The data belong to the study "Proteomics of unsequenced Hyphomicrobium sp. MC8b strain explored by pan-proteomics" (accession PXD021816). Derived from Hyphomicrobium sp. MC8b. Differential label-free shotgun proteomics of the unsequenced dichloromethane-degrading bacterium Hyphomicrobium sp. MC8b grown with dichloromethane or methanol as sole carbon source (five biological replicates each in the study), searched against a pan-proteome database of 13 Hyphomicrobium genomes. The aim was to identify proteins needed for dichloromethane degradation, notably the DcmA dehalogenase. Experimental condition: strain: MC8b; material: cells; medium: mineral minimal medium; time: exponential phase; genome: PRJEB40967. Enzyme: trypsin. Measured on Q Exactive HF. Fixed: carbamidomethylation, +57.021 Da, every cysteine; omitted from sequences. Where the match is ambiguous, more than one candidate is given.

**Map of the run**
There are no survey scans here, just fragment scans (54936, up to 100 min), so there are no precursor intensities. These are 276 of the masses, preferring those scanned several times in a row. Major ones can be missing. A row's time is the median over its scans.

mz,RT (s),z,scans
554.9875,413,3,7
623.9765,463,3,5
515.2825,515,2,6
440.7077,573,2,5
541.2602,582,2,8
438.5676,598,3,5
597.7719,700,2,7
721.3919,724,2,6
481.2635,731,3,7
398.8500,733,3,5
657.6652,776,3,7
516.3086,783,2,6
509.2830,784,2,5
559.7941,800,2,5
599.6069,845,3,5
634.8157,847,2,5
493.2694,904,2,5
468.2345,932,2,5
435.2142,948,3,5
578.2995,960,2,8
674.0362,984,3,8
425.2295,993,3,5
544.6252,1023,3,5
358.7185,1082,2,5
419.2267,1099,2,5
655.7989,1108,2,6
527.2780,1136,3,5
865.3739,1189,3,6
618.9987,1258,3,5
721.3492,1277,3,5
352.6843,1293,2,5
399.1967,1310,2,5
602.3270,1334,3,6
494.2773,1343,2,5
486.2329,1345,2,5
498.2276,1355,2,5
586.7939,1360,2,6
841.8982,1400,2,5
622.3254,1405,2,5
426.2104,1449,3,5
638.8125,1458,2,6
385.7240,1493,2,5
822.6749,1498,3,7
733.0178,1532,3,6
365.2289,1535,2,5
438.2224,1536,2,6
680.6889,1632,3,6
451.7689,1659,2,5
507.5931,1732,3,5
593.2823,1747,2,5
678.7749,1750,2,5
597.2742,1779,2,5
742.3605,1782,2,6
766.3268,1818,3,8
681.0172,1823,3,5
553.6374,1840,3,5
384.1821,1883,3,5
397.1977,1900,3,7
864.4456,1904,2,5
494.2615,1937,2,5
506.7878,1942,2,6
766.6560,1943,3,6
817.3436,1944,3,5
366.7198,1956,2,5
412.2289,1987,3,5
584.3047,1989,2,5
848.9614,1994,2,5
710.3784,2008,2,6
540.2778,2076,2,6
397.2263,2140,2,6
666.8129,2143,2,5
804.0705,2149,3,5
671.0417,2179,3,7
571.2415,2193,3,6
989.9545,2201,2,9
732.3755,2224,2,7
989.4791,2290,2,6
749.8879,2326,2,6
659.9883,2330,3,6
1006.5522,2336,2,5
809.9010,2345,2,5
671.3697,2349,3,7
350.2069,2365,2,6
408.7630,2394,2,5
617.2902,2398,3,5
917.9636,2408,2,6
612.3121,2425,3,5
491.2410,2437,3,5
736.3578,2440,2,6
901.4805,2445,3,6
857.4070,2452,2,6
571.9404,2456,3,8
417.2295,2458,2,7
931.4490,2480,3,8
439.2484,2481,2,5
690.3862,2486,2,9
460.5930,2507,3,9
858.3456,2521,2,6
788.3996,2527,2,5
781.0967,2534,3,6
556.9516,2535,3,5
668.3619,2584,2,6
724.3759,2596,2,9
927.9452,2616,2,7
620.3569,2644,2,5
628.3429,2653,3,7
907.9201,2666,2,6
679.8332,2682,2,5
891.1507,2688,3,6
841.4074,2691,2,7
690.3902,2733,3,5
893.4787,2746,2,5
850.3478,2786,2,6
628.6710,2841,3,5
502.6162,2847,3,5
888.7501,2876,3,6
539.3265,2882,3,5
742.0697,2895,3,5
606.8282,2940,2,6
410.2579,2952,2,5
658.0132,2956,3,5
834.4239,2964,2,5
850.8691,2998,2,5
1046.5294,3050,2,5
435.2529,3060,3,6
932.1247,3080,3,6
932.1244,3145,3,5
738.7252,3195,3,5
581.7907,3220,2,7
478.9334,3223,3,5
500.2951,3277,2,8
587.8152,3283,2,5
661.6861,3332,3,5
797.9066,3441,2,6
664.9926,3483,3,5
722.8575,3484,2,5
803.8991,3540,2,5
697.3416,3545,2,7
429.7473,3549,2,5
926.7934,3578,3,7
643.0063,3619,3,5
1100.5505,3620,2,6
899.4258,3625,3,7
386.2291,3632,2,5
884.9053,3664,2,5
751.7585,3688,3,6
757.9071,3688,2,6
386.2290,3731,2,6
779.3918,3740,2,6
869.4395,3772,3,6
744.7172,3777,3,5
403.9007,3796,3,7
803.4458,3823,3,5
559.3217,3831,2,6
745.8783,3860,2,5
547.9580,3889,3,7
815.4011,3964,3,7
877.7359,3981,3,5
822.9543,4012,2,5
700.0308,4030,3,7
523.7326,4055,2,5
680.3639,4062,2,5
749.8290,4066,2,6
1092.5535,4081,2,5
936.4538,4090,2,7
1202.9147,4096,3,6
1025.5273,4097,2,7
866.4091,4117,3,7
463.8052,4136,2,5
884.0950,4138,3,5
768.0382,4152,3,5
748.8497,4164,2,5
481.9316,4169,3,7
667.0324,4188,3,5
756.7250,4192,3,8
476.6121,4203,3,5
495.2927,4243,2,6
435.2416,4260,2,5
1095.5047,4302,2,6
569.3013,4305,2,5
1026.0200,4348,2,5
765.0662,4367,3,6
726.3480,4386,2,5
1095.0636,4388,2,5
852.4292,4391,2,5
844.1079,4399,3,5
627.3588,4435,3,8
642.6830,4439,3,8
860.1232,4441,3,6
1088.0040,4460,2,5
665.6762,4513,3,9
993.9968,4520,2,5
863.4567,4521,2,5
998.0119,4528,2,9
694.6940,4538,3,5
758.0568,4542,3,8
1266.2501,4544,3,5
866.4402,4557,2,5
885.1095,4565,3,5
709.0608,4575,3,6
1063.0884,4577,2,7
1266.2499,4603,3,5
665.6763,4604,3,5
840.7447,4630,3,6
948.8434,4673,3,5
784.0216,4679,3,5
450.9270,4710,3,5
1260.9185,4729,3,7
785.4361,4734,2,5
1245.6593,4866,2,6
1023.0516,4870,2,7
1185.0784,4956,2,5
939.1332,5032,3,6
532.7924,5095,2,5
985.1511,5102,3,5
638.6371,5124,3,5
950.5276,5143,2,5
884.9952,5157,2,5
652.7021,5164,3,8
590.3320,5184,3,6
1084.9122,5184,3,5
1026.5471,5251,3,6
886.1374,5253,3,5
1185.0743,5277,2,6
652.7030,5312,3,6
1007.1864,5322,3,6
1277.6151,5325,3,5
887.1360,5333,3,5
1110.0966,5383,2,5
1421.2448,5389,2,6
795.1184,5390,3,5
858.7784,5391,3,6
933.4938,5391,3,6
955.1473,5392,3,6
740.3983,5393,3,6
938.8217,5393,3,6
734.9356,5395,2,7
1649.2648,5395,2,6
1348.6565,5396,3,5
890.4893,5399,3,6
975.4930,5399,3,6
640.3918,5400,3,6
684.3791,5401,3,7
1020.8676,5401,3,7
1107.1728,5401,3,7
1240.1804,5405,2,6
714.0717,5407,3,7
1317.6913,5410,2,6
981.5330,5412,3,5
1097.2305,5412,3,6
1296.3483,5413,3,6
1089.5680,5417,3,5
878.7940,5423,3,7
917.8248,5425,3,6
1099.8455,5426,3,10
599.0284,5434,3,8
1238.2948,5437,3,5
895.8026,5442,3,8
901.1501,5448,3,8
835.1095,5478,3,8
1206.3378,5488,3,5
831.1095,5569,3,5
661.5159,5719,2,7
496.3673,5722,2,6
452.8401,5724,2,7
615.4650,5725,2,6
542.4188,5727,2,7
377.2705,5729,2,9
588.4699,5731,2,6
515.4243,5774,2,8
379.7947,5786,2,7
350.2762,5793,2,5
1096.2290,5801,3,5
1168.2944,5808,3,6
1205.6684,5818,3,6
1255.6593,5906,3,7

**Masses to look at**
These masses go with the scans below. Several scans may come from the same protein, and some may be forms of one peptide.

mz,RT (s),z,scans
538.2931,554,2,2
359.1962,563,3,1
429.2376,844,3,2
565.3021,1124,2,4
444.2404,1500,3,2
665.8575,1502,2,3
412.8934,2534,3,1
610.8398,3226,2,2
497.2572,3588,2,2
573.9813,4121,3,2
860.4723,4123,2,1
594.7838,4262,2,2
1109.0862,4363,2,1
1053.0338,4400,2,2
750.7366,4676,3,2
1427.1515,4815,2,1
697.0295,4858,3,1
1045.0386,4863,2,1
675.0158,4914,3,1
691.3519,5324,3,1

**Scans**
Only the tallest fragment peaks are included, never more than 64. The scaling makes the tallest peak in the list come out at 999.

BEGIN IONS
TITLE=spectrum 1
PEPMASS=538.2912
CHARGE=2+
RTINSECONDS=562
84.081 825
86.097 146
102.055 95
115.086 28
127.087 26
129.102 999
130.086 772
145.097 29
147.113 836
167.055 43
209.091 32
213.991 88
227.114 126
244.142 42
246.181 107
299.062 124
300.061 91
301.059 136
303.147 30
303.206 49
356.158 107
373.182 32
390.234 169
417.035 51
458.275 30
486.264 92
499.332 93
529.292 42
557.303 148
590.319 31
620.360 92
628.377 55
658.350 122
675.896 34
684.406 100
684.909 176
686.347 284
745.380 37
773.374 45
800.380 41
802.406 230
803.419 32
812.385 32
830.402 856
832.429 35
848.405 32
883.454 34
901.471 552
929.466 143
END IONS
Putative peptide: SREIAESGVK - 99%
From: a variant or close relative of DNA-directed RNA polymerase subunit beta (rpoB, N0BCF3, Hyphomicrobium denitrificans)
Explained peaks: 84.081 [immonium K-17]; 86.097 [immonium L/I]; 102.055 [immonium E]; 129.102 [y1-18]; 130.086 [y1-17]; 147.113 [y1]; 227.114 [b2-17]; 244.142 [b2]; 246.181 [y2]; 303.206 [y3]; 356.158 [b3-17]; 373.182 [b3]; 390.234 [y4]; 458.275 [a4]; 486.264 [b4]; 529.292 [precursor-18^2]; 557.303 [b5]; 590.319 [y6]; 658.350 [a6]; 686.347 [b6]; 745.380 [a7]; 773.374 [b7]; 802.406 [a8]; 812.385 [b8-18]; 830.402 [b8]; 832.429 [y8]; 901.471 [a9]; 929.466 [b9]

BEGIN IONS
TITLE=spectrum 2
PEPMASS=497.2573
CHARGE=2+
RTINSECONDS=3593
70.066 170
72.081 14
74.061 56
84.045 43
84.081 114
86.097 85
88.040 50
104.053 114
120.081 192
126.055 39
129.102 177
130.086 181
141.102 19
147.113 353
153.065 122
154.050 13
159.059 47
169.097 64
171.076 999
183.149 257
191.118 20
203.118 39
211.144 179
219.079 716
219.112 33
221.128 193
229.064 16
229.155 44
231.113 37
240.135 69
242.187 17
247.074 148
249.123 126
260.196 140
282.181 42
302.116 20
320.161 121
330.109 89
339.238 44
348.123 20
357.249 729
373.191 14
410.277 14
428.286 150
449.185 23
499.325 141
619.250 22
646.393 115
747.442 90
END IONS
Putative peptide: DMTFAAPLK - 99%
From: a variant or close relative of DNA-directed RNA polymerase subunit beta (rpoB, N0BCF3, Hyphomicrobium denitrificans)
Explained peaks: 70.066 [immonium P]; 74.061 [immonium T]; 84.081 [immonium K-17]; 86.097 [immonium L/I]; 88.040 [a1]; 104.053 [immonium M]; 120.081 [immonium F]; 129.102 [y1-18]; 130.086 [y1-17]; 141.102 [AP-28 internal]; 147.113 [y1]; 169.097 [AP internal]; 183.149 [PL-28 internal]; 191.118 [FA-28 internal]; 211.144 [PL internal]; 219.079 [a2]; 219.112 [FA internal]; 221.128 [TF-28 internal]; 229.064 [b2-18]; 231.113 [TF-18 internal]; 240.135 [AAP internal]; 242.187 [y2-18]; 247.074 [b2]; 249.123 [TF internal]; 260.196 [y2]; 282.181 [APL internal]; 320.161 [TFA internal]; 330.109 [b3-18]; 339.238 [y3-18]; 348.123 [b3]; 357.249 [y3]; 410.277 [y4-18]; 428.286 [y4]; 499.325 [y5]; 619.250 [b6-18]; 646.393 [y6]; 747.442 [y7]

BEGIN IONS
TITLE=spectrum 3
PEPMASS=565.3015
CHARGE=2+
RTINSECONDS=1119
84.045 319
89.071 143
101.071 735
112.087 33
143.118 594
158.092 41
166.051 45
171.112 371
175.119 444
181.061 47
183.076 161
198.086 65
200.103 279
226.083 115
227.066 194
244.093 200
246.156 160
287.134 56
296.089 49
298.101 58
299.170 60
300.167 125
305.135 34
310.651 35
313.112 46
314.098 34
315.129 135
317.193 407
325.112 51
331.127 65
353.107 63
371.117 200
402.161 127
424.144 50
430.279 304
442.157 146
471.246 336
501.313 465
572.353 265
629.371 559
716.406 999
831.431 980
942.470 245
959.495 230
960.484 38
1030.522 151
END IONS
Putative peptide: VAQDSGAAIAAR - 99%
From: a variant or close relative of DNA-directed RNA polymerase subunit beta (rpoB, N0BCF3, Hyphomicrobium denitrificans)
Explained peaks: 84.045 [immonium Q-17]; 101.071 [immonium Q]; 112.087 [immonium R-17]; 143.118 [a2]; 158.092 [y1-17]; 171.112 [b2]; 175.119 [y1]; 200.103 [AQ internal]; 244.093 [QD internal]; 246.156 [y2]; 287.134 [SGAA internal]; 299.170 [b3]; 300.167 [y3-17]; 313.112 [QDS-18 internal]; 315.129 [AQD internal]; 317.193 [y3]; 331.127 [QDS internal]; 402.161 [AQDS internal]; 430.279 [y4]; 471.246 [y10-18^2]; 501.313 [y5]; 572.353 [y6]; 629.371 [y7]; 716.406 [y8]; 831.431 [y9]; 942.470 [y10-17]; 959.495 [y10]; 1030.522 [y11]

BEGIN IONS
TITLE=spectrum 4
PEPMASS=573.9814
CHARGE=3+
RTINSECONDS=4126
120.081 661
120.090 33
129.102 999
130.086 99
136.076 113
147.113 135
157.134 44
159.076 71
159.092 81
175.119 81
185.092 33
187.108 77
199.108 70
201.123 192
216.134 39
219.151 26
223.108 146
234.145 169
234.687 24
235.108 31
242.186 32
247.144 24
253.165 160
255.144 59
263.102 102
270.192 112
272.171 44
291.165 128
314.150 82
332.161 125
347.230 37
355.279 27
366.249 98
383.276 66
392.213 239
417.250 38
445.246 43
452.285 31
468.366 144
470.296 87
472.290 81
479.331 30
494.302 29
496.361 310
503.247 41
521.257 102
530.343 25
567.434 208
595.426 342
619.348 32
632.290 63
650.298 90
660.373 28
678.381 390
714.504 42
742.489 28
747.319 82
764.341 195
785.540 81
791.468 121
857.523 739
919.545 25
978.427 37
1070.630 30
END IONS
Putative peptide: LRLIVFDVNEETGSK - 99%
From: DNA-directed RNA polymerase subunit beta (rpoB, N0BCF3, Hyphomicrobium denitrificans)
Explained peaks: 120.081 [immonium F]; 129.102 [y1-18]; 130.086 [y1-17]; 147.113 [y1]; 159.076 [TG internal]; 216.134 [y2-18]; 219.151 [VF-28 internal]; 234.145 [y2]; 235.108 [FD-28 internal]; 247.144 [VF internal]; 253.165 [b2-17]; 263.102 [FD internal]; 270.192 [b2]; 291.165 [y3]; 355.279 [a3]; 366.249 [b3-17]; 383.276 [b3]; 392.213 [y4]; 468.366 [a4]; 479.331 [b4-17]; 496.361 [b4]; 503.247 [y5-18]; 521.257 [y5]; 567.434 [a5]; 595.426 [b5]; 632.290 [y6-18]; 650.298 [y6]; 714.504 [a6]; 742.489 [b6]; 747.319 [y7-17]; 764.341 [y7]; 857.523 [b7]; 978.427 [y9]; 1070.630 [b9]

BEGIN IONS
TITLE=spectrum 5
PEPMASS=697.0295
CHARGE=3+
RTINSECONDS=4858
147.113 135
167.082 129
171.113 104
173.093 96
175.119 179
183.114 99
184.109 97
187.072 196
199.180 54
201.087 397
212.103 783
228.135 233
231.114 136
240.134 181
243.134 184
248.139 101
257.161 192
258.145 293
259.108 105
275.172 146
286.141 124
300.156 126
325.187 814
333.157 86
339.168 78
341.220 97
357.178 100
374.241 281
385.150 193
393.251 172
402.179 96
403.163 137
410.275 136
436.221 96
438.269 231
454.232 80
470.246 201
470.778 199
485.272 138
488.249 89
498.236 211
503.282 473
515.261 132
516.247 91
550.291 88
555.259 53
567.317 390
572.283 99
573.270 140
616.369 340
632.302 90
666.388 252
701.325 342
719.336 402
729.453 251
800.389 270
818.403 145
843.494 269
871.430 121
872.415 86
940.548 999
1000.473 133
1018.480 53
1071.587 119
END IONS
Putative peptide: QFGSIGEVAEMPNLIEVQK - 99%
From: DNA-directed RNA polymerase subunit beta (rpoB, N0BCF3, Hyphomicrobium denitrificans)
Explained peaks: 147.113 [y1]; 171.113 [IG internal]; 173.093 [AE-28 internal]; 184.109 [PN-28 internal]; 187.072 [GE internal]; 201.087 [AE internal]; 212.103 [PN internal]; 228.135 [NL internal]; 243.134 [IE internal]; 248.139 [a2]; 257.161 [y2-18]; 258.145 [y2-17]; 259.108 [b2-17]; 275.172 [y2]; 286.141 [GEV internal]; 300.156 [IGE internal]; 325.187 [PNL internal]; 333.157 [b3]; 339.168 [EVQ-18 internal]; 341.220 [NLI internal]; 357.178 [EVQ internal]; 374.241 [y3]; 402.179 [b4-18]; 403.163 [b4-17]; 438.269 [PNLI internal]; 470.778 [y8^2]; 485.272 [y4-18]; 503.282 [y4]; 515.261 [b5-18]; 516.247 [b5-17]; 567.317 [PNLIE internal]; 572.283 [b6-18]; 573.270 [b6-17]; 616.369 [y5]; 666.388 [PNLIEV internal]; 701.325 [b7-18]; 719.336 [b7]; 729.453 [y6]; 800.389 [b8-18]; 818.403 [b8]; 843.494 [y7]; 871.430 [b9-18]; 872.415 [b9-17]; 940.548 [y8]; 1000.473 [b10-18]; 1018.480 [b10]; 1071.587 [y9]

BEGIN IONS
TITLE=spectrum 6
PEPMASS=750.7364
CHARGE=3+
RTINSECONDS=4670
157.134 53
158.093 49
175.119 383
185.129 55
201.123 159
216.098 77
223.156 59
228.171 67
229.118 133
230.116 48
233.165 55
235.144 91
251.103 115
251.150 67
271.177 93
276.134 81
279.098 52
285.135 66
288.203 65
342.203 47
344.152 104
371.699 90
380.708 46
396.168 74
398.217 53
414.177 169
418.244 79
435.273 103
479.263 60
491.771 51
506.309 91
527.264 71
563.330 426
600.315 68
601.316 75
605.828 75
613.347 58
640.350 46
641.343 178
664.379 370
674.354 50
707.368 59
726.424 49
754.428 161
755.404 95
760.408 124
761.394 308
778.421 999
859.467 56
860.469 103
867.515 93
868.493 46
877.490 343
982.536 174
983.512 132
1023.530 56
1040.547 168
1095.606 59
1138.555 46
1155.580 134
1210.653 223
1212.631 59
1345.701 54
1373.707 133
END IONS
Putative peptide: VKEFHILDIDYVNTGAFIR - 99%
From: a variant or close relative of DNA-directed RNA polymerase subunit beta (rpoB, N0BCF3, Hyphomicrobium denitrificans)
Explained peaks: 158.093 [y1-17]; 175.119 [y1]; 201.123 [LD-28 internal]; 216.098 [NT internal]; 223.156 [HI-28 internal]; 228.171 [b2]; 229.118 [LD internal]; 230.116 [TGA internal]; 251.103 [DY-28 internal]; 251.150 [HI internal]; 271.177 [y2-17]; 276.134 [GAF internal]; 279.098 [DY internal]; 285.135 [FH internal]; 288.203 [y2]; 342.203 [ILD internal]; 380.708 [y7-18^2]; 396.168 [EFH-18 internal]; 398.217 [FHI internal]; 414.177 [EFH internal]; 418.244 [y3-17]; 435.273 [y3]; 479.263 [HILD internal]; 491.771 [b8^2]; 506.309 [y4]; 527.264 [EFHI internal]; 563.330 [y5]; 605.828 [b10^2]; 613.347 [a5]; 641.343 [b5]; 664.379 [y6]; 754.428 [b6]; 760.408 [y7-18]; 761.394 [y7-17]; 778.421 [y7]; 860.469 [y8-17]; 867.515 [b7]; 877.490 [y8]; 982.536 [b8]; 1023.530 [y9-17]; 1040.547 [y9]; 1138.555 [y10-17]; 1155.580 [y10]; 1210.653 [b10]; 1373.707 [b11]

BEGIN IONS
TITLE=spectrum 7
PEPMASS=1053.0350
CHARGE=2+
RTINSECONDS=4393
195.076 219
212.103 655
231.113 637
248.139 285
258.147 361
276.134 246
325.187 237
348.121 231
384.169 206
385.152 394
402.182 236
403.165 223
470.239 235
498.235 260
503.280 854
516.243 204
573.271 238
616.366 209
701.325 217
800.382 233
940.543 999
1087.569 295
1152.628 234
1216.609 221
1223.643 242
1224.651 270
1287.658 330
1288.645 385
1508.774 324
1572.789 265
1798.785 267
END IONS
Compared with scan 5, the neutral mass is about 15.99 Da heavier. Recurring here: scan 5's y4, y5 and y8. Moved by the same mass: that scan's y9 to 1087.569.
Putative peptide: QFGSIGEVAEM(+15.99)PNLIEVQK - 90%
From: DNA-directed RNA polymerase subunit beta (rpoB, N0BCF3, Hyphomicrobium denitrificans)
Explained peaks: 212.103 [PN internal]; 248.139 [a2]; 258.147 [y2-17]; 276.134 [b2]; 325.187 [PNL internal]; 348.121 [AEM(+15.99) internal]; 402.182 [b4-18]; 403.165 [b4-17]; 503.280 [y4]; 516.243 [b5-17]; 573.271 [b6-17]; 616.366 [y5]; 701.325 [b7-18]; 800.382 [b8-18]; 940.543 [y8]; 1087.569 [y9]; 1152.628 [y10-64]; 1216.609 [y10]; 1287.658 [y11]; 1572.789 [y14]

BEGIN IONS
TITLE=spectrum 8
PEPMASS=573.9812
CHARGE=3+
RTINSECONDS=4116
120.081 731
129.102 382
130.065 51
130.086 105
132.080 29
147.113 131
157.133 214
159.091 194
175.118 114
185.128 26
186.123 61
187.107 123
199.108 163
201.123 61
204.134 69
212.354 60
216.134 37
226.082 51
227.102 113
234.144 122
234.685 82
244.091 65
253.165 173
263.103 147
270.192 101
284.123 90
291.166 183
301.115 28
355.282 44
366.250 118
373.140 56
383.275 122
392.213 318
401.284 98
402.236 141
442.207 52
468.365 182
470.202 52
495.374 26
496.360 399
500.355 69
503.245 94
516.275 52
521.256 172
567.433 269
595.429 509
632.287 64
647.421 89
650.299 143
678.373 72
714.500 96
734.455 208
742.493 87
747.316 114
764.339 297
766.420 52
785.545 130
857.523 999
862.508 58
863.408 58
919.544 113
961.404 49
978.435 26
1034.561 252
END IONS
The same precursor as scan 4 and at about the same time. The peaks in common include that scan's y1, y2, y3, y4, y5, y6, y7 and y9.
Putative peptide: LRLIVFDVNEETGSK - 99%
From: DNA-directed RNA polymerase subunit beta (rpoB, N0BCF3, Hyphomicrobium denitrificans)
Explained peaks: 120.081 [immonium F]; 129.102 [y1-18]; 130.086 [y1-17]; 147.113 [y1]; 216.134 [y2-18]; 226.082 [NE-18 internal]; 234.144 [y2]; 244.091 [NE internal]; 253.165 [b2-17]; 263.103 [FD internal]; 270.192 [b2]; 291.166 [y3]; 355.282 [a3]; 366.250 [b3-17]; 383.275 [b3]; 392.213 [y4]; 468.365 [a4]; 496.360 [b4]; 503.245 [y5-18]; 521.256 [y5]; 567.433 [a5]; 595.429 [b5]; 632.287 [y6-18]; 650.299 [y6]; 714.500 [a6]; 742.493 [b6]; 747.316 [y7-17]; 764.339 [y7]; 857.523 [b7]; 863.408 [y8]; 961.404 [y9-17]; 978.435 [y9]

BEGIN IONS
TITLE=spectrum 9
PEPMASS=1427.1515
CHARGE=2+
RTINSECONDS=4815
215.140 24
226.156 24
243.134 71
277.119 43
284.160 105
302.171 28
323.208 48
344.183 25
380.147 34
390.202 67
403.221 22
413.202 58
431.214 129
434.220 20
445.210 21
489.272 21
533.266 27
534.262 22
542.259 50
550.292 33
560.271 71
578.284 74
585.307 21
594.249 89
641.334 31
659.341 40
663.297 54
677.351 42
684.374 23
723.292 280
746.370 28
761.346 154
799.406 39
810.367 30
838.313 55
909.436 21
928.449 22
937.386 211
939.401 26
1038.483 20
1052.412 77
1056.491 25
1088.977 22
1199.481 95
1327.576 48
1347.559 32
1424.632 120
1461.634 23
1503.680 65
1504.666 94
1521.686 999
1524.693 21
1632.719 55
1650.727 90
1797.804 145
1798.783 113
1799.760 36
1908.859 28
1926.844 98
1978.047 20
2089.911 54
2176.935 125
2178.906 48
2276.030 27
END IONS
Putative peptide: STLEFVSYEFEPPKFDVDECMQR - 90%
From: DNA-directed RNA polymerase subunit beta (rpoB, N0BCF3, Hyphomicrobium denitrificans)
Explained peaks: 215.140 [TL internal]; 226.156 [PK internal]; 243.134 [LE internal]; 277.119 [EF internal]; 284.160 [b3-18]; 302.171 [b3]; 323.208 [PPK internal]; 344.183 [TLE internal]; 380.147 [SYE internal]; 390.202 [LEF internal]; 403.221 [a4]; 413.202 [b4-18]; 431.214 [b4]; 434.220 [y3]; 489.272 [LEFV internal]; 560.271 [b5-18]; 578.284 [b5]; 585.307 [PPKFD internal]; 594.249 [y4]; 659.341 [b6-18]; 677.351 [b6]; 684.374 [PPKFDV internal]; 723.292 [y5]; 746.370 [b7-18]; 761.346 [y12^2]; 838.313 [y6]; 909.436 [b8-18]; 937.386 [y7]; 1038.483 [b9-18]; 1052.412 [y8]; 1056.491 [b9]; 1088.977 [y17^2]; 1199.481 [y9]; 1327.576 [y10]; 1424.632 [y11]; 1503.680 [y12-18]; 1504.666 [y12-17]; 1521.686 [y12]; 1632.719 [y13-18]; 1650.727 [y13]; 1797.804 [y14]; 1926.844 [y15]; 2089.911 [y16]; 2176.935 [y17]

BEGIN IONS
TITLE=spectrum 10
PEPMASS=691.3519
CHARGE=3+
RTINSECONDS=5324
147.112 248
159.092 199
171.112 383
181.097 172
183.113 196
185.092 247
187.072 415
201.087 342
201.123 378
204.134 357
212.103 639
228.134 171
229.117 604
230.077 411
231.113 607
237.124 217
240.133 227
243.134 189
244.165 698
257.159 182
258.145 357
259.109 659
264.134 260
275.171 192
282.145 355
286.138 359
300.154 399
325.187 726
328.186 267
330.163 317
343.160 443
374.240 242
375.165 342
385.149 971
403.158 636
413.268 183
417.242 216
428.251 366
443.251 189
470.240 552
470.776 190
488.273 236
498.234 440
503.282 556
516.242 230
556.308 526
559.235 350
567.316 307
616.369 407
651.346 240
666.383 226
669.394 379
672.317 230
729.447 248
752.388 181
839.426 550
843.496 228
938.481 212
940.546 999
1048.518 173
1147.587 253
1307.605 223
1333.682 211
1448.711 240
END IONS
Compared with scan 5, the neutral mass is about 17.03 Da lighter. The peaks in common include scan 5's y2, y3, y4, y5, y6, y7, y8 and y8^2.
Putative peptide: (-17.03)-QFGSIGEVAEMPNLIEVQK - 99%
From: DNA-directed RNA polymerase subunit beta (rpoB, N0BCF3, Hyphomicrobium denitrificans)
Explained peaks: 147.112 [y1]; 231.113 [a2]; 257.159 [y2-18]; 258.145 [y2-17]; 259.109 [b2]; 275.171 [y2]; 282.145 [IGE-18 internal]; 286.138 [GEV internal]; 300.154 [IGE internal]; 325.187 [PNL internal]; 374.240 [y3]; 375.165 [a4]; 385.149 [b4-18]; 403.158 [b4]; 470.776 [y8^2]; 498.234 [b5-18]; 503.282 [y4]; 516.242 [b5]; 567.316 [PNLIE internal]; 616.369 [y5]; 666.383 [PNLIEV internal]; 729.447 [y6]; 843.496 [y7]; 940.546 [y8]

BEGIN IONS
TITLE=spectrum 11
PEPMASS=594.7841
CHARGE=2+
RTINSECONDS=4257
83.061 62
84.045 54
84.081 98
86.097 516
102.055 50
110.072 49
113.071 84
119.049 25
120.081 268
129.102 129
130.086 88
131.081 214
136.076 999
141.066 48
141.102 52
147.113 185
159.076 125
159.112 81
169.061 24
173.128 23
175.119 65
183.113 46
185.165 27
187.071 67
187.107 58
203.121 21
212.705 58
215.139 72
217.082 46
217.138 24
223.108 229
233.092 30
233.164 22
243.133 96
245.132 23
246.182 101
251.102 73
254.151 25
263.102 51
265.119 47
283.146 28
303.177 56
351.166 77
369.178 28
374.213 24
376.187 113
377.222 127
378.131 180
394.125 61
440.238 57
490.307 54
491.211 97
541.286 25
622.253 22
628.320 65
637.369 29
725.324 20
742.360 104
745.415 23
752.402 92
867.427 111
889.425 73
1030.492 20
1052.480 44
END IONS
Putative peptide: ASYDDFLMVK - 99%
From: DNA-directed RNA polymerase subunit beta (rpoB, N0BCF3, Hyphomicrobium denitrificans)
Explained peaks: 84.081 [immonium K-17]; 86.097 [immonium L/I]; 120.081 [immonium F]; 129.102 [y1-18]; 130.086 [y1-17]; 131.081 [a2]; 136.076 [immonium Y]; 141.066 [b2-18]; 147.113 [y1]; 159.076 [b2]; 217.138 [LM-28 internal]; 223.108 [SY-28 internal]; 233.092 [SY-18 internal]; 245.132 [LM internal]; 246.182 [y2]; 251.102 [SY internal]; 263.102 [DF internal]; 376.187 [DFL internal]; 377.222 [y3]; 378.131 [DDF internal]; 394.125 [YDD internal]; 490.307 [y4]; 491.211 [DDFL internal]; 637.369 [y5]; 752.402 [y6]; 867.427 [y7]; 1030.492 [y8]
Another precursor seems to contribute: EGLSVLEYFNSTHGAR/3 at m/z 593.96, with 175.119 [y1]; 187.071 [b2]; 303.177 [y3]; 440.238 [y4]; 541.286 [y5]; 628.320 [y6]; 742.360 [y7]; 889.425 [y8]

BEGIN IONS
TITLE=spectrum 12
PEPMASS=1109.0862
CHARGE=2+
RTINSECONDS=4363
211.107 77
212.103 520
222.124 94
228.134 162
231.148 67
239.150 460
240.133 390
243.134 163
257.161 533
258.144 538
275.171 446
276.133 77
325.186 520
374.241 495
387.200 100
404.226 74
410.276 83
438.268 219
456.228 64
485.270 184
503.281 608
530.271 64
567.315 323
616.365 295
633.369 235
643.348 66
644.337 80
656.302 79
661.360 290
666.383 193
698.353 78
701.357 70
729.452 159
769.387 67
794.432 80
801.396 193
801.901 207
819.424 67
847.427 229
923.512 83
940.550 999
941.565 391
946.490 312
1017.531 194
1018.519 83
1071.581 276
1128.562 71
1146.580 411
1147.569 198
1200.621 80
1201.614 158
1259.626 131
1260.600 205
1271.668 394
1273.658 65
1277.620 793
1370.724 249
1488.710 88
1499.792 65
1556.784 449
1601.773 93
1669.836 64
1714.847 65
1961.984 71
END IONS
Against scan 5, the neutral mass is about 128.09 Da heavier. Recurring here: that scan's y2, y3, y4, y5, y6, y8 and y9. Moved by the same mass: scan 5's b7 to 847.427 (b8 here), b8 to 946.490 (b9 here), b10 to 1146.580 (b11 here).
Putative peptide: KQFGSIGEVAEMPNLIEVQK - 99%
From: DNA-directed RNA polymerase subunit beta (rpoB, N0BCF3, Hyphomicrobium denitrificans)
Explained peaks: 212.103 [PN internal]; 228.134 [NL internal]; 239.150 [b2-18]; 240.133 [b2-17]; 243.134 [IE internal]; 257.161 [b2]; 258.144 [y2-17]; 275.171 [y2]; 276.133 [QF internal]; 325.186 [PNL internal]; 374.241 [y3]; 387.200 [b3-17]; 404.226 [b3]; 438.268 [PNLI internal]; 456.228 [MPNL internal]; 485.270 [y4-18]; 503.281 [y4]; 530.271 [b5-18]; 567.315 [PNLIE internal]; 616.365 [y5]; 633.369 [a6]; 643.348 [b6-18]; 644.337 [b6-17]; 661.360 [b6]; 666.383 [PNLIEV internal]; 701.357 [b7-17]; 729.452 [y6]; 801.396 [b15^2]; 801.901 [b15^2 iso1]; 847.427 [b8]; 923.512 [y8-17]; 940.550 [y8]; 946.490 [b9]; 1017.531 [b10]; 1071.581 [y9]; 1128.562 [b11-18]; 1146.580 [b11]; 1200.621 [y10]; 1259.626 [b12-18]; 1260.600 [b12-17]; 1271.668 [y11]; 1277.620 [b12]; 1370.724 [y12]; 1488.710 [b14]; 1499.792 [y13]; 1556.784 [y14]; 1601.773 [b15]

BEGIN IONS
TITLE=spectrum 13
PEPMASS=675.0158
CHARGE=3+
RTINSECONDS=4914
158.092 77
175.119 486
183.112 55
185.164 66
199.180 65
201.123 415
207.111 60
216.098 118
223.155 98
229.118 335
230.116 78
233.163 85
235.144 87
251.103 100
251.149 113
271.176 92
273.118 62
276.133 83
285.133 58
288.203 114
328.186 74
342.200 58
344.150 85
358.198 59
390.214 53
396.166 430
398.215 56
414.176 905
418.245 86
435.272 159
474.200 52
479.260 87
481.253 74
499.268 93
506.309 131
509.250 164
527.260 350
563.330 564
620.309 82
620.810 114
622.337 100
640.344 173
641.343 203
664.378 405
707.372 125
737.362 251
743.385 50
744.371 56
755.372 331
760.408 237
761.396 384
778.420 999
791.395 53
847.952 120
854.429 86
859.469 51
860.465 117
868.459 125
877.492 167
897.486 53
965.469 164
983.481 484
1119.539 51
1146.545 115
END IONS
Against scan 6, this peptide measures about 227.16 Da lighter. Shared peaks include that scan's y1, y2, y3, y4, y5, y6, y7 and y8. Moved by the same mass: scan 6's b5 to 414.176 (b3 here), b6 to 527.260 (b4 here), b7 to 640.344 (b5 here), b8 to 755.372 (b6 here), b10 to 983.481 (b8 here).
Putative peptide: EFHILDIDYVNTGAFIR - 99%
From: a variant or close relative of DNA-directed RNA polymerase subunit beta (rpoB, N0BCF3, Hyphomicrobium denitrificans)
Explained peaks: 158.092 [y1-17]; 175.119 [y1]; 201.123 [LD-28 internal]; 216.098 [NT internal]; 223.155 [HI-28 internal]; 229.118 [LD internal]; 230.116 [TGA internal]; 251.149 [HI internal]; 271.176 [y2-17]; 273.118 [NTG internal]; 276.133 [GAF internal]; 285.133 [FH internal]; 288.203 [y2]; 342.200 [ILD internal]; 396.166 [b3-18]; 398.215 [FHI internal]; 414.176 [b3]; 418.245 [y3-17]; 435.272 [y3]; 479.260 [HILD internal]; 499.268 [a4]; 506.309 [y4]; 509.250 [b4-18]; 527.260 [b4]; 563.330 [y5]; 622.337 [b5-18]; 640.344 [b5]; 664.378 [y6]; 737.362 [b6-18]; 755.372 [b6]; 760.408 [y7-18]; 761.396 [y7-17]; 778.420 [y7]; 860.465 [y8-17]; 868.459 [b7]; 877.492 [y8]; 965.469 [b8-18]; 983.481 [b8]; 1146.545 [b9]

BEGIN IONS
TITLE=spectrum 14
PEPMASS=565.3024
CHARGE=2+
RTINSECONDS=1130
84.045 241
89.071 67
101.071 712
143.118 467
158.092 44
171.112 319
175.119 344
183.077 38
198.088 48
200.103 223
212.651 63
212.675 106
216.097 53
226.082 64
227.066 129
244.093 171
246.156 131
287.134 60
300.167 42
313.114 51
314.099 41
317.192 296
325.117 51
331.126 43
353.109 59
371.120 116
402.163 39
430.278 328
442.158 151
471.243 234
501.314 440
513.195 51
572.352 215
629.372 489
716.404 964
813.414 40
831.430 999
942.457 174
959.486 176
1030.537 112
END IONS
The same precursor as scan 3 and at about the same time. The peaks in common include scan 3's y4, y5, y6, y7, y8, y9, y10 and y11.
Putative peptide: VAQDSGAAIAAR - 99%
From: a variant or close relative of DNA-directed RNA polymerase subunit beta (rpoB, N0BCF3, Hyphomicrobium denitrificans)
Explained peaks: 84.045 [immonium Q-17]; 101.071 [immonium Q]; 143.118 [a2]; 158.092 [y1-17]; 171.112 [b2]; 175.119 [y1]; 198.088 [SGA-18 internal]; 200.103 [AQ internal]; 216.097 [SGA internal]; 244.093 [QD internal]; 246.156 [y2]; 287.134 [SGAA internal]; 300.167 [y3-17]; 313.114 [QDS-18 internal]; 317.192 [y3]; 331.126 [QDS internal]; 402.163 [AQDS internal]; 430.278 [y4]; 471.243 [y10-18^2]; 501.314 [y5]; 572.352 [y6]; 629.372 [y7]; 716.404 [y8]; 813.414 [b9]; 831.430 [y9]; 942.457 [y10-17]; 959.486 [y10]; 1030.537 [y11]

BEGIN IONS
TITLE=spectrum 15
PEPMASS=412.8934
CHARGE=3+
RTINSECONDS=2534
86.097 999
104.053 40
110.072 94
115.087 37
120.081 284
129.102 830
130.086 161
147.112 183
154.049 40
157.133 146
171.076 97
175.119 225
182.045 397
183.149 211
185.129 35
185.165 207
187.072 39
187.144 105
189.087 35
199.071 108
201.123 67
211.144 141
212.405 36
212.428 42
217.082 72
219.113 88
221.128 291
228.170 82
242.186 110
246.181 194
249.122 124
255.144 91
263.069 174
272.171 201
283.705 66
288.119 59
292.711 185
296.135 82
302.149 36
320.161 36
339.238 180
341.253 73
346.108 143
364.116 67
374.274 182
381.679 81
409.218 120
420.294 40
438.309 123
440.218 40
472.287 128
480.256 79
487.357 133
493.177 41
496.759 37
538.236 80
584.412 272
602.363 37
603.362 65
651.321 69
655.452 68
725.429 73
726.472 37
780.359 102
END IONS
Putative peptide: DM(+15.99)TFAAPLKVK - 99%
From: a variant or close relative of DNA-directed RNA polymerase subunit beta (rpoB, N0BCF3, Hyphomicrobium denitrificans)
Explained peaks: 86.097 [immonium L/I]; 104.053 [immonium M]; 120.081 [immonium F]; 129.102 [y1-18]; 130.086 [y1-17]; 147.112 [y1]; 199.071 [b2-64]; 228.170 [y2-18]; 246.181 [y2]; 263.069 [b2]; 292.711 [y5^2]; 302.149 [TFA-18 internal]; 320.161 [TFA internal]; 339.238 [PLK internal]; 341.253 [LKV internal]; 346.108 [b3-18]; 364.116 [b3]; 374.274 [y3]; 438.309 [PLKV internal]; 487.357 [y4]; 493.177 [b4-18]; 584.412 [y5]; 655.452 [y6]

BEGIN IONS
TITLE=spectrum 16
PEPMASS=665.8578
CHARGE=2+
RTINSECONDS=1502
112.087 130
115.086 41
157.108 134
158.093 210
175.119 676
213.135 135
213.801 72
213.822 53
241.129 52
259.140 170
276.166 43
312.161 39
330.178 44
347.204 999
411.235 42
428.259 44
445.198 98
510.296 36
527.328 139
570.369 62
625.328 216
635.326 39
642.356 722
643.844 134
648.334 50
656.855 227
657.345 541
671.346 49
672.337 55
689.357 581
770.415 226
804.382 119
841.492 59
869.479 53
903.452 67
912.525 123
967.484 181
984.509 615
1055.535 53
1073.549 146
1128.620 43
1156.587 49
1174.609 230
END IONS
Putative peptide: RTGIVDQVDATR - 99%
From: a variant or close relative of DNA-directed RNA polymerase subunit beta (rpoB, N0BCF3, Hyphomicrobium denitrificans)
Explained peaks: 112.087 [immonium R-17]; 157.108 [y1-18]; 158.093 [y1-17]; 175.119 [y1]; 241.129 [b2-17]; 259.140 [y2-17]; 276.166 [y2]; 330.178 [y3-17]; 347.204 [y3]; 411.235 [b4-17]; 428.259 [b4]; 445.198 [y4-17]; 510.296 [b5-17]; 527.328 [b5]; 625.328 [b6-17]; 642.356 [b6]; 656.855 [precursor-18^2]; 657.345 [precursor-17^2]; 671.346 [y6-18]; 672.337 [y6-17]; 689.357 [y6]; 770.415 [b7]; 804.382 [y7]; 841.492 [a8]; 869.479 [b8]; 903.452 [y8]; 967.484 [b9-17]; 984.509 [b9]; 1055.535 [b10]; 1073.549 [y10]; 1156.587 [b11]; 1174.609 [y11]

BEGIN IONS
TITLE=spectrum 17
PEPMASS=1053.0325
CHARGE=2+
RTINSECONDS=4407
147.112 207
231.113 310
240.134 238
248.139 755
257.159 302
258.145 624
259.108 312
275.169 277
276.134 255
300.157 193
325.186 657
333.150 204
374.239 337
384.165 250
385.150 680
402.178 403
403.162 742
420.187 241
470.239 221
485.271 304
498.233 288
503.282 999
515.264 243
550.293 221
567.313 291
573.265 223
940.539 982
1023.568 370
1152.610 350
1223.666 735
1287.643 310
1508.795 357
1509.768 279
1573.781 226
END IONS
The same precursor as scan 7 and at about the same time. The peaks in common include scan 7's b2, y4, y8 and y11.
Putative peptide: QFGSIGEVAEM(+15.99)PNLIEVQK - 99%
From: DNA-directed RNA polymerase subunit beta (rpoB, N0BCF3, Hyphomicrobium denitrificans)
Explained peaks: 147.112 [y1]; 248.139 [a2]; 257.159 [y2-18]; 258.145 [y2-17]; 259.108 [b2-17]; 275.169 [y2]; 276.134 [b2]; 300.157 [IGE internal]; 325.186 [PNL internal]; 333.150 [b3]; 374.239 [y3]; 402.178 [b4-18]; 403.162 [b4-17]; 420.187 [b4]; 485.271 [y4-18]; 503.282 [y4]; 515.264 [b5-18]; 567.313 [PNLIE internal]; 573.265 [b6-17]; 940.539 [y8]; 1223.666 [y11-64]; 1287.643 [y11]; 1508.795 [y14-64]

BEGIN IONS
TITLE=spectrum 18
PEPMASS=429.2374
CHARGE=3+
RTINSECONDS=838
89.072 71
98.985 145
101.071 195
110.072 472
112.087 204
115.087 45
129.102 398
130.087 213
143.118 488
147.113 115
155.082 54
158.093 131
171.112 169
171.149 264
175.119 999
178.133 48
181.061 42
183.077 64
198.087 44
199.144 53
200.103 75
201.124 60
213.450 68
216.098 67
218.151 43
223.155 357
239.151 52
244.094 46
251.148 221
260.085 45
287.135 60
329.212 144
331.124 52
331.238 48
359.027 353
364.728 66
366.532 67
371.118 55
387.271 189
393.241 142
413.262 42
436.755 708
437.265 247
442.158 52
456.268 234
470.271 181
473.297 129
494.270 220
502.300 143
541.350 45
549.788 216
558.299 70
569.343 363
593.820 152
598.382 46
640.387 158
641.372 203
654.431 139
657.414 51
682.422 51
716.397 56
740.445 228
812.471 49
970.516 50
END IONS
Compared with scan 14, the neutral mass is about 156.10 Da heavier. Recurring here: that scan's b2 and y1. Moved by the same mass: scan 14's y3 to 473.297 (y4 here), y5 to 657.414 (y6 here).
Putative peptide: VAQDSGAAIAARR - 99%
From: a variant or close relative of DNA-directed RNA polymerase subunit beta (rpoB, N0BCF3, Hyphomicrobium denitrificans)
Explained peaks: 101.071 [immonium Q]; 112.087 [immonium R-17]; 143.118 [a2]; 158.093 [y1-17]; 171.112 [b2]; 175.119 [y1]; 198.087 [SGA-18 internal]; 200.103 [AQ internal]; 216.098 [SGA internal]; 244.094 [QD internal]; 287.135 [SGAA internal]; 329.212 [y6^2]; 331.124 [QDS internal]; 364.728 [y7^2]; 393.241 [y8^2]; 436.755 [y9^2]; 456.268 [y4-17]; 473.297 [y4]; 494.270 [y10^2]; 549.788 [y11-17^2]; 558.299 [y11^2]; 569.343 [y5-17]; 593.820 [y12^2]; 640.387 [y6-17]; 657.414 [y6]; 970.516 [y10-17]

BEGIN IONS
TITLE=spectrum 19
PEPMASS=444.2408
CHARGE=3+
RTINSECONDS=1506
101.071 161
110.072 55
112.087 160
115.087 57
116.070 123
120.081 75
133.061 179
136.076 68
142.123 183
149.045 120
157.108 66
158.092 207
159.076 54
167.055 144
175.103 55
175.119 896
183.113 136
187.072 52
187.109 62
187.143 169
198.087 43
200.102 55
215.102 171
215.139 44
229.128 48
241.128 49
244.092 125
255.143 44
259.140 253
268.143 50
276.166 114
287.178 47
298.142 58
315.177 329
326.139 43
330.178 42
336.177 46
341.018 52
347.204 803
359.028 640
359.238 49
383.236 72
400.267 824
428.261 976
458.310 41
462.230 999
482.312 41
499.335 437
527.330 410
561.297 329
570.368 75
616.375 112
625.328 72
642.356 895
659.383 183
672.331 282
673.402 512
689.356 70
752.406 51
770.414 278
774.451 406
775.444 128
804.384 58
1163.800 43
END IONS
The same neutral mass as scan 16, at another charge and at about the same time. The peaks in common include scan 16's b5, b6, b7, y1, y2, y3, y6 and y7.
Putative peptide: RTGIVDQVDATR - 99%
From: a variant or close relative of DNA-directed RNA polymerase subunit beta (rpoB, N0BCF3, Hyphomicrobium denitrificans)
Explained peaks: 101.071 [immonium Q]; 112.087 [immonium R-17]; 157.108 [y1-18]; 158.092 [b3^2]; 159.076 [TG internal]; 175.119 [y1]; 187.072 [DA internal]; 187.109 [VD-28 internal]; 215.102 [VD internal]; 241.128 [b2-17]; 244.092 [DQ internal]; 259.140 [y2-17]; 276.166 [y2]; 315.177 [b3]; 330.178 [y3-17]; 336.177 [y6-18^2]; 347.204 [y3]; 400.267 [a4]; 428.261 [b4]; 462.230 [y4]; 499.335 [a5]; 527.330 [b5]; 561.297 [y5]; 625.328 [b6-17]; 642.356 [b6]; 672.331 [y6-17]; 689.356 [y6]; 752.406 [b7-18]; 770.414 [b7]; 804.384 [y7]

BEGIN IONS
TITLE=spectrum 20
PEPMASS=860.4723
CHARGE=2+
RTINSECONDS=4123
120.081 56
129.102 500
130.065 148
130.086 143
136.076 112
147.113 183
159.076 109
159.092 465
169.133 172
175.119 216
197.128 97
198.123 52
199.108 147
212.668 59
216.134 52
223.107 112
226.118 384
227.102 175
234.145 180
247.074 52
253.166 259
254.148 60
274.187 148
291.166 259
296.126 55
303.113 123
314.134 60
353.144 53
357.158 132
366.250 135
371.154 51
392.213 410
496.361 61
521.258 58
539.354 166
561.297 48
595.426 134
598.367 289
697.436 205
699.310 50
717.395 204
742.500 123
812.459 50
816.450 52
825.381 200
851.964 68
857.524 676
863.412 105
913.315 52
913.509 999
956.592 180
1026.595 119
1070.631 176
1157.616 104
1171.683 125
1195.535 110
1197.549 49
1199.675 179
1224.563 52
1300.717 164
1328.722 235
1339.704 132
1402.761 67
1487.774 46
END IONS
The same neutral mass as scan 4, at another charge and at about the same time. Recurring here: scan 4's b6, b7, b9, y1, y2, y3, y4 and y5.
Putative peptide: LRLIVFDVNEETGSK - 90%
From: DNA-directed RNA polymerase subunit beta (rpoB, N0BCF3, Hyphomicrobium denitrificans)
Explained peaks: 120.081 [immonium F]; 129.102 [y1-18]; 130.086 [y1-17]; 147.113 [y1]; 216.134 [y2-18]; 234.145 [y2]; 253.166 [b2-17]; 291.166 [y3]; 366.250 [b3-17]; 392.213 [y4]; 496.361 [b4]; 521.258 [y5]; 595.426 [b5]; 742.500 [b6]; 857.524 [b7]; 863.412 [y8]; 956.592 [b8]; 1070.631 [b9]; 1171.683 [a10]; 1199.675 [b10]; 1224.563 [y11]; 1300.717 [a11]; 1328.722 [b11]

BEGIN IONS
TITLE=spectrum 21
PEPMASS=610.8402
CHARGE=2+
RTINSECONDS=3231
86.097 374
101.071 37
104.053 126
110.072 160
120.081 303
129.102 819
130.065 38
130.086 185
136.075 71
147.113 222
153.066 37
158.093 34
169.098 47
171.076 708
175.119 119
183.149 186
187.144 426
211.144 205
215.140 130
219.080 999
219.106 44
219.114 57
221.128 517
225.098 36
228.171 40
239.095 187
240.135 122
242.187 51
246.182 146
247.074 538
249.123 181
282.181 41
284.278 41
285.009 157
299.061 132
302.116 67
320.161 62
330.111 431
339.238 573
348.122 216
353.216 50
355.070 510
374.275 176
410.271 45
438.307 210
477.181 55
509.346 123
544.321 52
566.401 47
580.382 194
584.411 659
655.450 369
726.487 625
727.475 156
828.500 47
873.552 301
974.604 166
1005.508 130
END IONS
Compared with scan 15, the neutral mass is about 15.99 Da lighter. The peaks in common include that scan's y1, y2, y3, y5 and y6. Shifted by that mass: scan 15's b2 to 247.074, b3 to 348.122.
Putative peptide: DMTFAAPLKVK - 99%
From: a variant or close relative of DNA-directed RNA polymerase subunit beta (rpoB, N0BCF3, Hyphomicrobium denitrificans)
Explained peaks: 86.097 [immonium L/I]; 104.053 [immonium M]; 120.081 [immonium F]; 129.102 [y1-18]; 130.086 [y1-17]; 147.113 [y1]; 169.098 [AP internal]; 183.149 [PL-28 internal]; 211.144 [PL internal]; 219.080 [a2]; 219.114 [FA internal]; 221.128 [TF-28 internal]; 228.171 [y2-18]; 240.135 [AAP internal]; 242.187 [LK internal]; 246.182 [y2]; 247.074 [b2]; 249.123 [TF internal]; 282.181 [APL internal]; 320.161 [TFA internal]; 330.111 [b3-18]; 339.238 [PLK internal]; 348.122 [b3]; 353.216 [AAPL internal]; 374.275 [y3]; 438.307 [PLKV internal]; 477.181 [b4-18]; 544.321 [y10-18^2]; 584.411 [y5]; 655.450 [y6]; 726.487 [y7]; 873.552 [y8]; 974.604 [y9]

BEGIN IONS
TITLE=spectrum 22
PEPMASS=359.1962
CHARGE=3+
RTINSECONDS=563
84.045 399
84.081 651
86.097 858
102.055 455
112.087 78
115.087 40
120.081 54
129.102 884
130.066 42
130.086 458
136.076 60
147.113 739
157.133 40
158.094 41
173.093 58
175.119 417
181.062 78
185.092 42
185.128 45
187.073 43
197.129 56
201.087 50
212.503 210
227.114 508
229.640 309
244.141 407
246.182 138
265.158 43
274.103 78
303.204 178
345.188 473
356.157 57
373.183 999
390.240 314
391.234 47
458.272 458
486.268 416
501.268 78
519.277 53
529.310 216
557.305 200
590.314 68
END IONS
The same neutral mass as scan 1, in a different charge state and at about the same time. Recurring here: that scan's b3, b4, b5, y1, y2, y3, y4 and y6.
Putative peptide: SREIAESGVK - 99%
From: a variant or close relative of DNA-directed RNA polymerase subunit beta (rpoB, N0BCF3, Hyphomicrobium denitrificans)
Explained peaks: 84.045 [immonium E-18]; 84.081 [immonium K-17]; 86.097 [immonium L/I]; 102.055 [immonium E]; 112.087 [immonium R-17]; 129.102 [y1-18]; 130.086 [y1-17]; 147.113 [y1]; 157.133 [IA-28 internal]; 173.093 [AE-28 internal]; 185.128 [IA internal]; 201.087 [AE internal]; 227.114 [b2-17]; 244.141 [b2]; 246.182 [y2]; 274.103 [ESG internal]; 303.204 [y3]; 345.188 [a3]; 356.157 [b3-17]; 373.183 [b3]; 390.240 [y4]; 458.272 [a4]; 486.268 [b4]; 501.268 [y5-18]; 519.277 [y5]; 529.310 [a5]; 557.305 [b5]; 590.314 [y6]

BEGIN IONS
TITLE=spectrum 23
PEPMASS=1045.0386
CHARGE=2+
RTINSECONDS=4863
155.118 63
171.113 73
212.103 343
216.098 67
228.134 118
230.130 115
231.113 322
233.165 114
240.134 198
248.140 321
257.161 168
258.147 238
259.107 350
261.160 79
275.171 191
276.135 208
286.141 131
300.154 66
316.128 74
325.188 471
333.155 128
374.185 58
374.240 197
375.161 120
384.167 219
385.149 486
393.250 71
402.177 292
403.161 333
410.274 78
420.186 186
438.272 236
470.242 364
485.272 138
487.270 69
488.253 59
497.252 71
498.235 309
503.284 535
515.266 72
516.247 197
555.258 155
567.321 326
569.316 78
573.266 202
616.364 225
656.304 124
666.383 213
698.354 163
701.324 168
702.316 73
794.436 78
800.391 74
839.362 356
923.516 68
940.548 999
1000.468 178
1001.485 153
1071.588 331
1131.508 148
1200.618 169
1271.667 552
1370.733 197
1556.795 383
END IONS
Same neutral mass as scan 5, in a different charge state and at about the same time. The peaks in common include scan 5's b3, y2, y3, y4, y5, y8 and y9.
Putative peptide: QFGSIGEVAEMPNLIEVQK - 99%
From: DNA-directed RNA polymerase subunit beta (rpoB, N0BCF3, Hyphomicrobium denitrificans)
Explained peaks: 171.113 [IG internal]; 212.103 [PN internal]; 228.134 [NL internal]; 248.140 [a2]; 257.161 [y2-18]; 258.147 [y2-17]; 259.107 [b2-17]; 275.171 [y2]; 276.135 [b2]; 286.141 [GEV internal]; 300.154 [IGE internal]; 316.128 [b3-17]; 325.188 [PNL internal]; 333.155 [b3]; 374.240 [y3]; 402.177 [b4-18]; 403.161 [b4-17]; 420.186 [b4]; 438.272 [PNLI internal]; 485.272 [y4-18]; 503.284 [y4]; 515.266 [b5-18]; 516.247 [b5-17]; 573.266 [b6-17]; 616.364 [y5]; 666.383 [PNLIEV internal]; 701.324 [b7-18]; 702.316 [b7-17]; 800.391 [b8-18]; 923.516 [y8-17]; 940.548 [y8]; 1000.468 [b10-18]; 1071.588 [y9]; 1131.508 [b11-18]; 1200.618 [y10]; 1271.667 [y11]; 1370.733 [y12]; 1556.795 [y14]

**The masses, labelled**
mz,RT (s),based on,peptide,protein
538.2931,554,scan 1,SREIAESGVK,a variant or close relative of rpoB
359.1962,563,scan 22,SREIAESGVK,a variant or close relative of rpoB
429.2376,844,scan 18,VAQDSGAAIAARR,a variant or close relative of rpoB
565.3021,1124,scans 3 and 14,VAQDSGAAIAAR,a variant or close relative of rpoB
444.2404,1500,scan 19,RTGIVDQVDATR,a variant or close relative of rpoB
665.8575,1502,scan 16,RTGIVDQVDATR,a variant or close relative of rpoB
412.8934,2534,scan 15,DM(+15.99)TFAAPLKVK,a variant or close relative of rpoB
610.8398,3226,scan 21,DMTFAAPLKVK,a variant or close relative of rpoB
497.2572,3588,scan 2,DMTFAAPLK,a variant or close relative of rpoB
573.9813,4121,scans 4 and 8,LRLIVFDVNEETGSK,rpoB
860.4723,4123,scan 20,LRLIVFDVNEETGSK,rpoB
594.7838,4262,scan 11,ASYDDFLMVK,rpoB
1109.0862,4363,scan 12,KQFGSIGEVAEMPNLIEVQK,rpoB
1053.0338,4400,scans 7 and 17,QFGSIGEVAEM(+15.99)PNLIEVQK,rpoB
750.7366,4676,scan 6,VKEFHILDIDYVNTGAFIR,a variant or close relative of rpoB
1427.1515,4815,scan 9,STLEFVSYEFEPPKFDVDECMQR,rpoB
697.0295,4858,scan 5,QFGSIGEVAEMPNLIEVQK,rpoB
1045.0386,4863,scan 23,QFGSIGEVAEMPNLIEVQK,rpoB
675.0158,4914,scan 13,EFHILDIDYVNTGAFIR,a variant or close relative of rpoB
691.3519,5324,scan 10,(-17.03)-QFGSIGEVAEMPNLIEVQK,rpoB

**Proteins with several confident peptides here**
- Scans 1, 2, 3, 4, 5, 6, 7, 8, 9, 10, 11, 12, 13, 14, 15, 16, 17, 18, 19, 20, 21, 22 and 23: 13 peptides of DNA-directed RNA polymerase subunit beta (rpoB, N0BCF3, Hyphomicrobium denitrificans) or of its close relatives.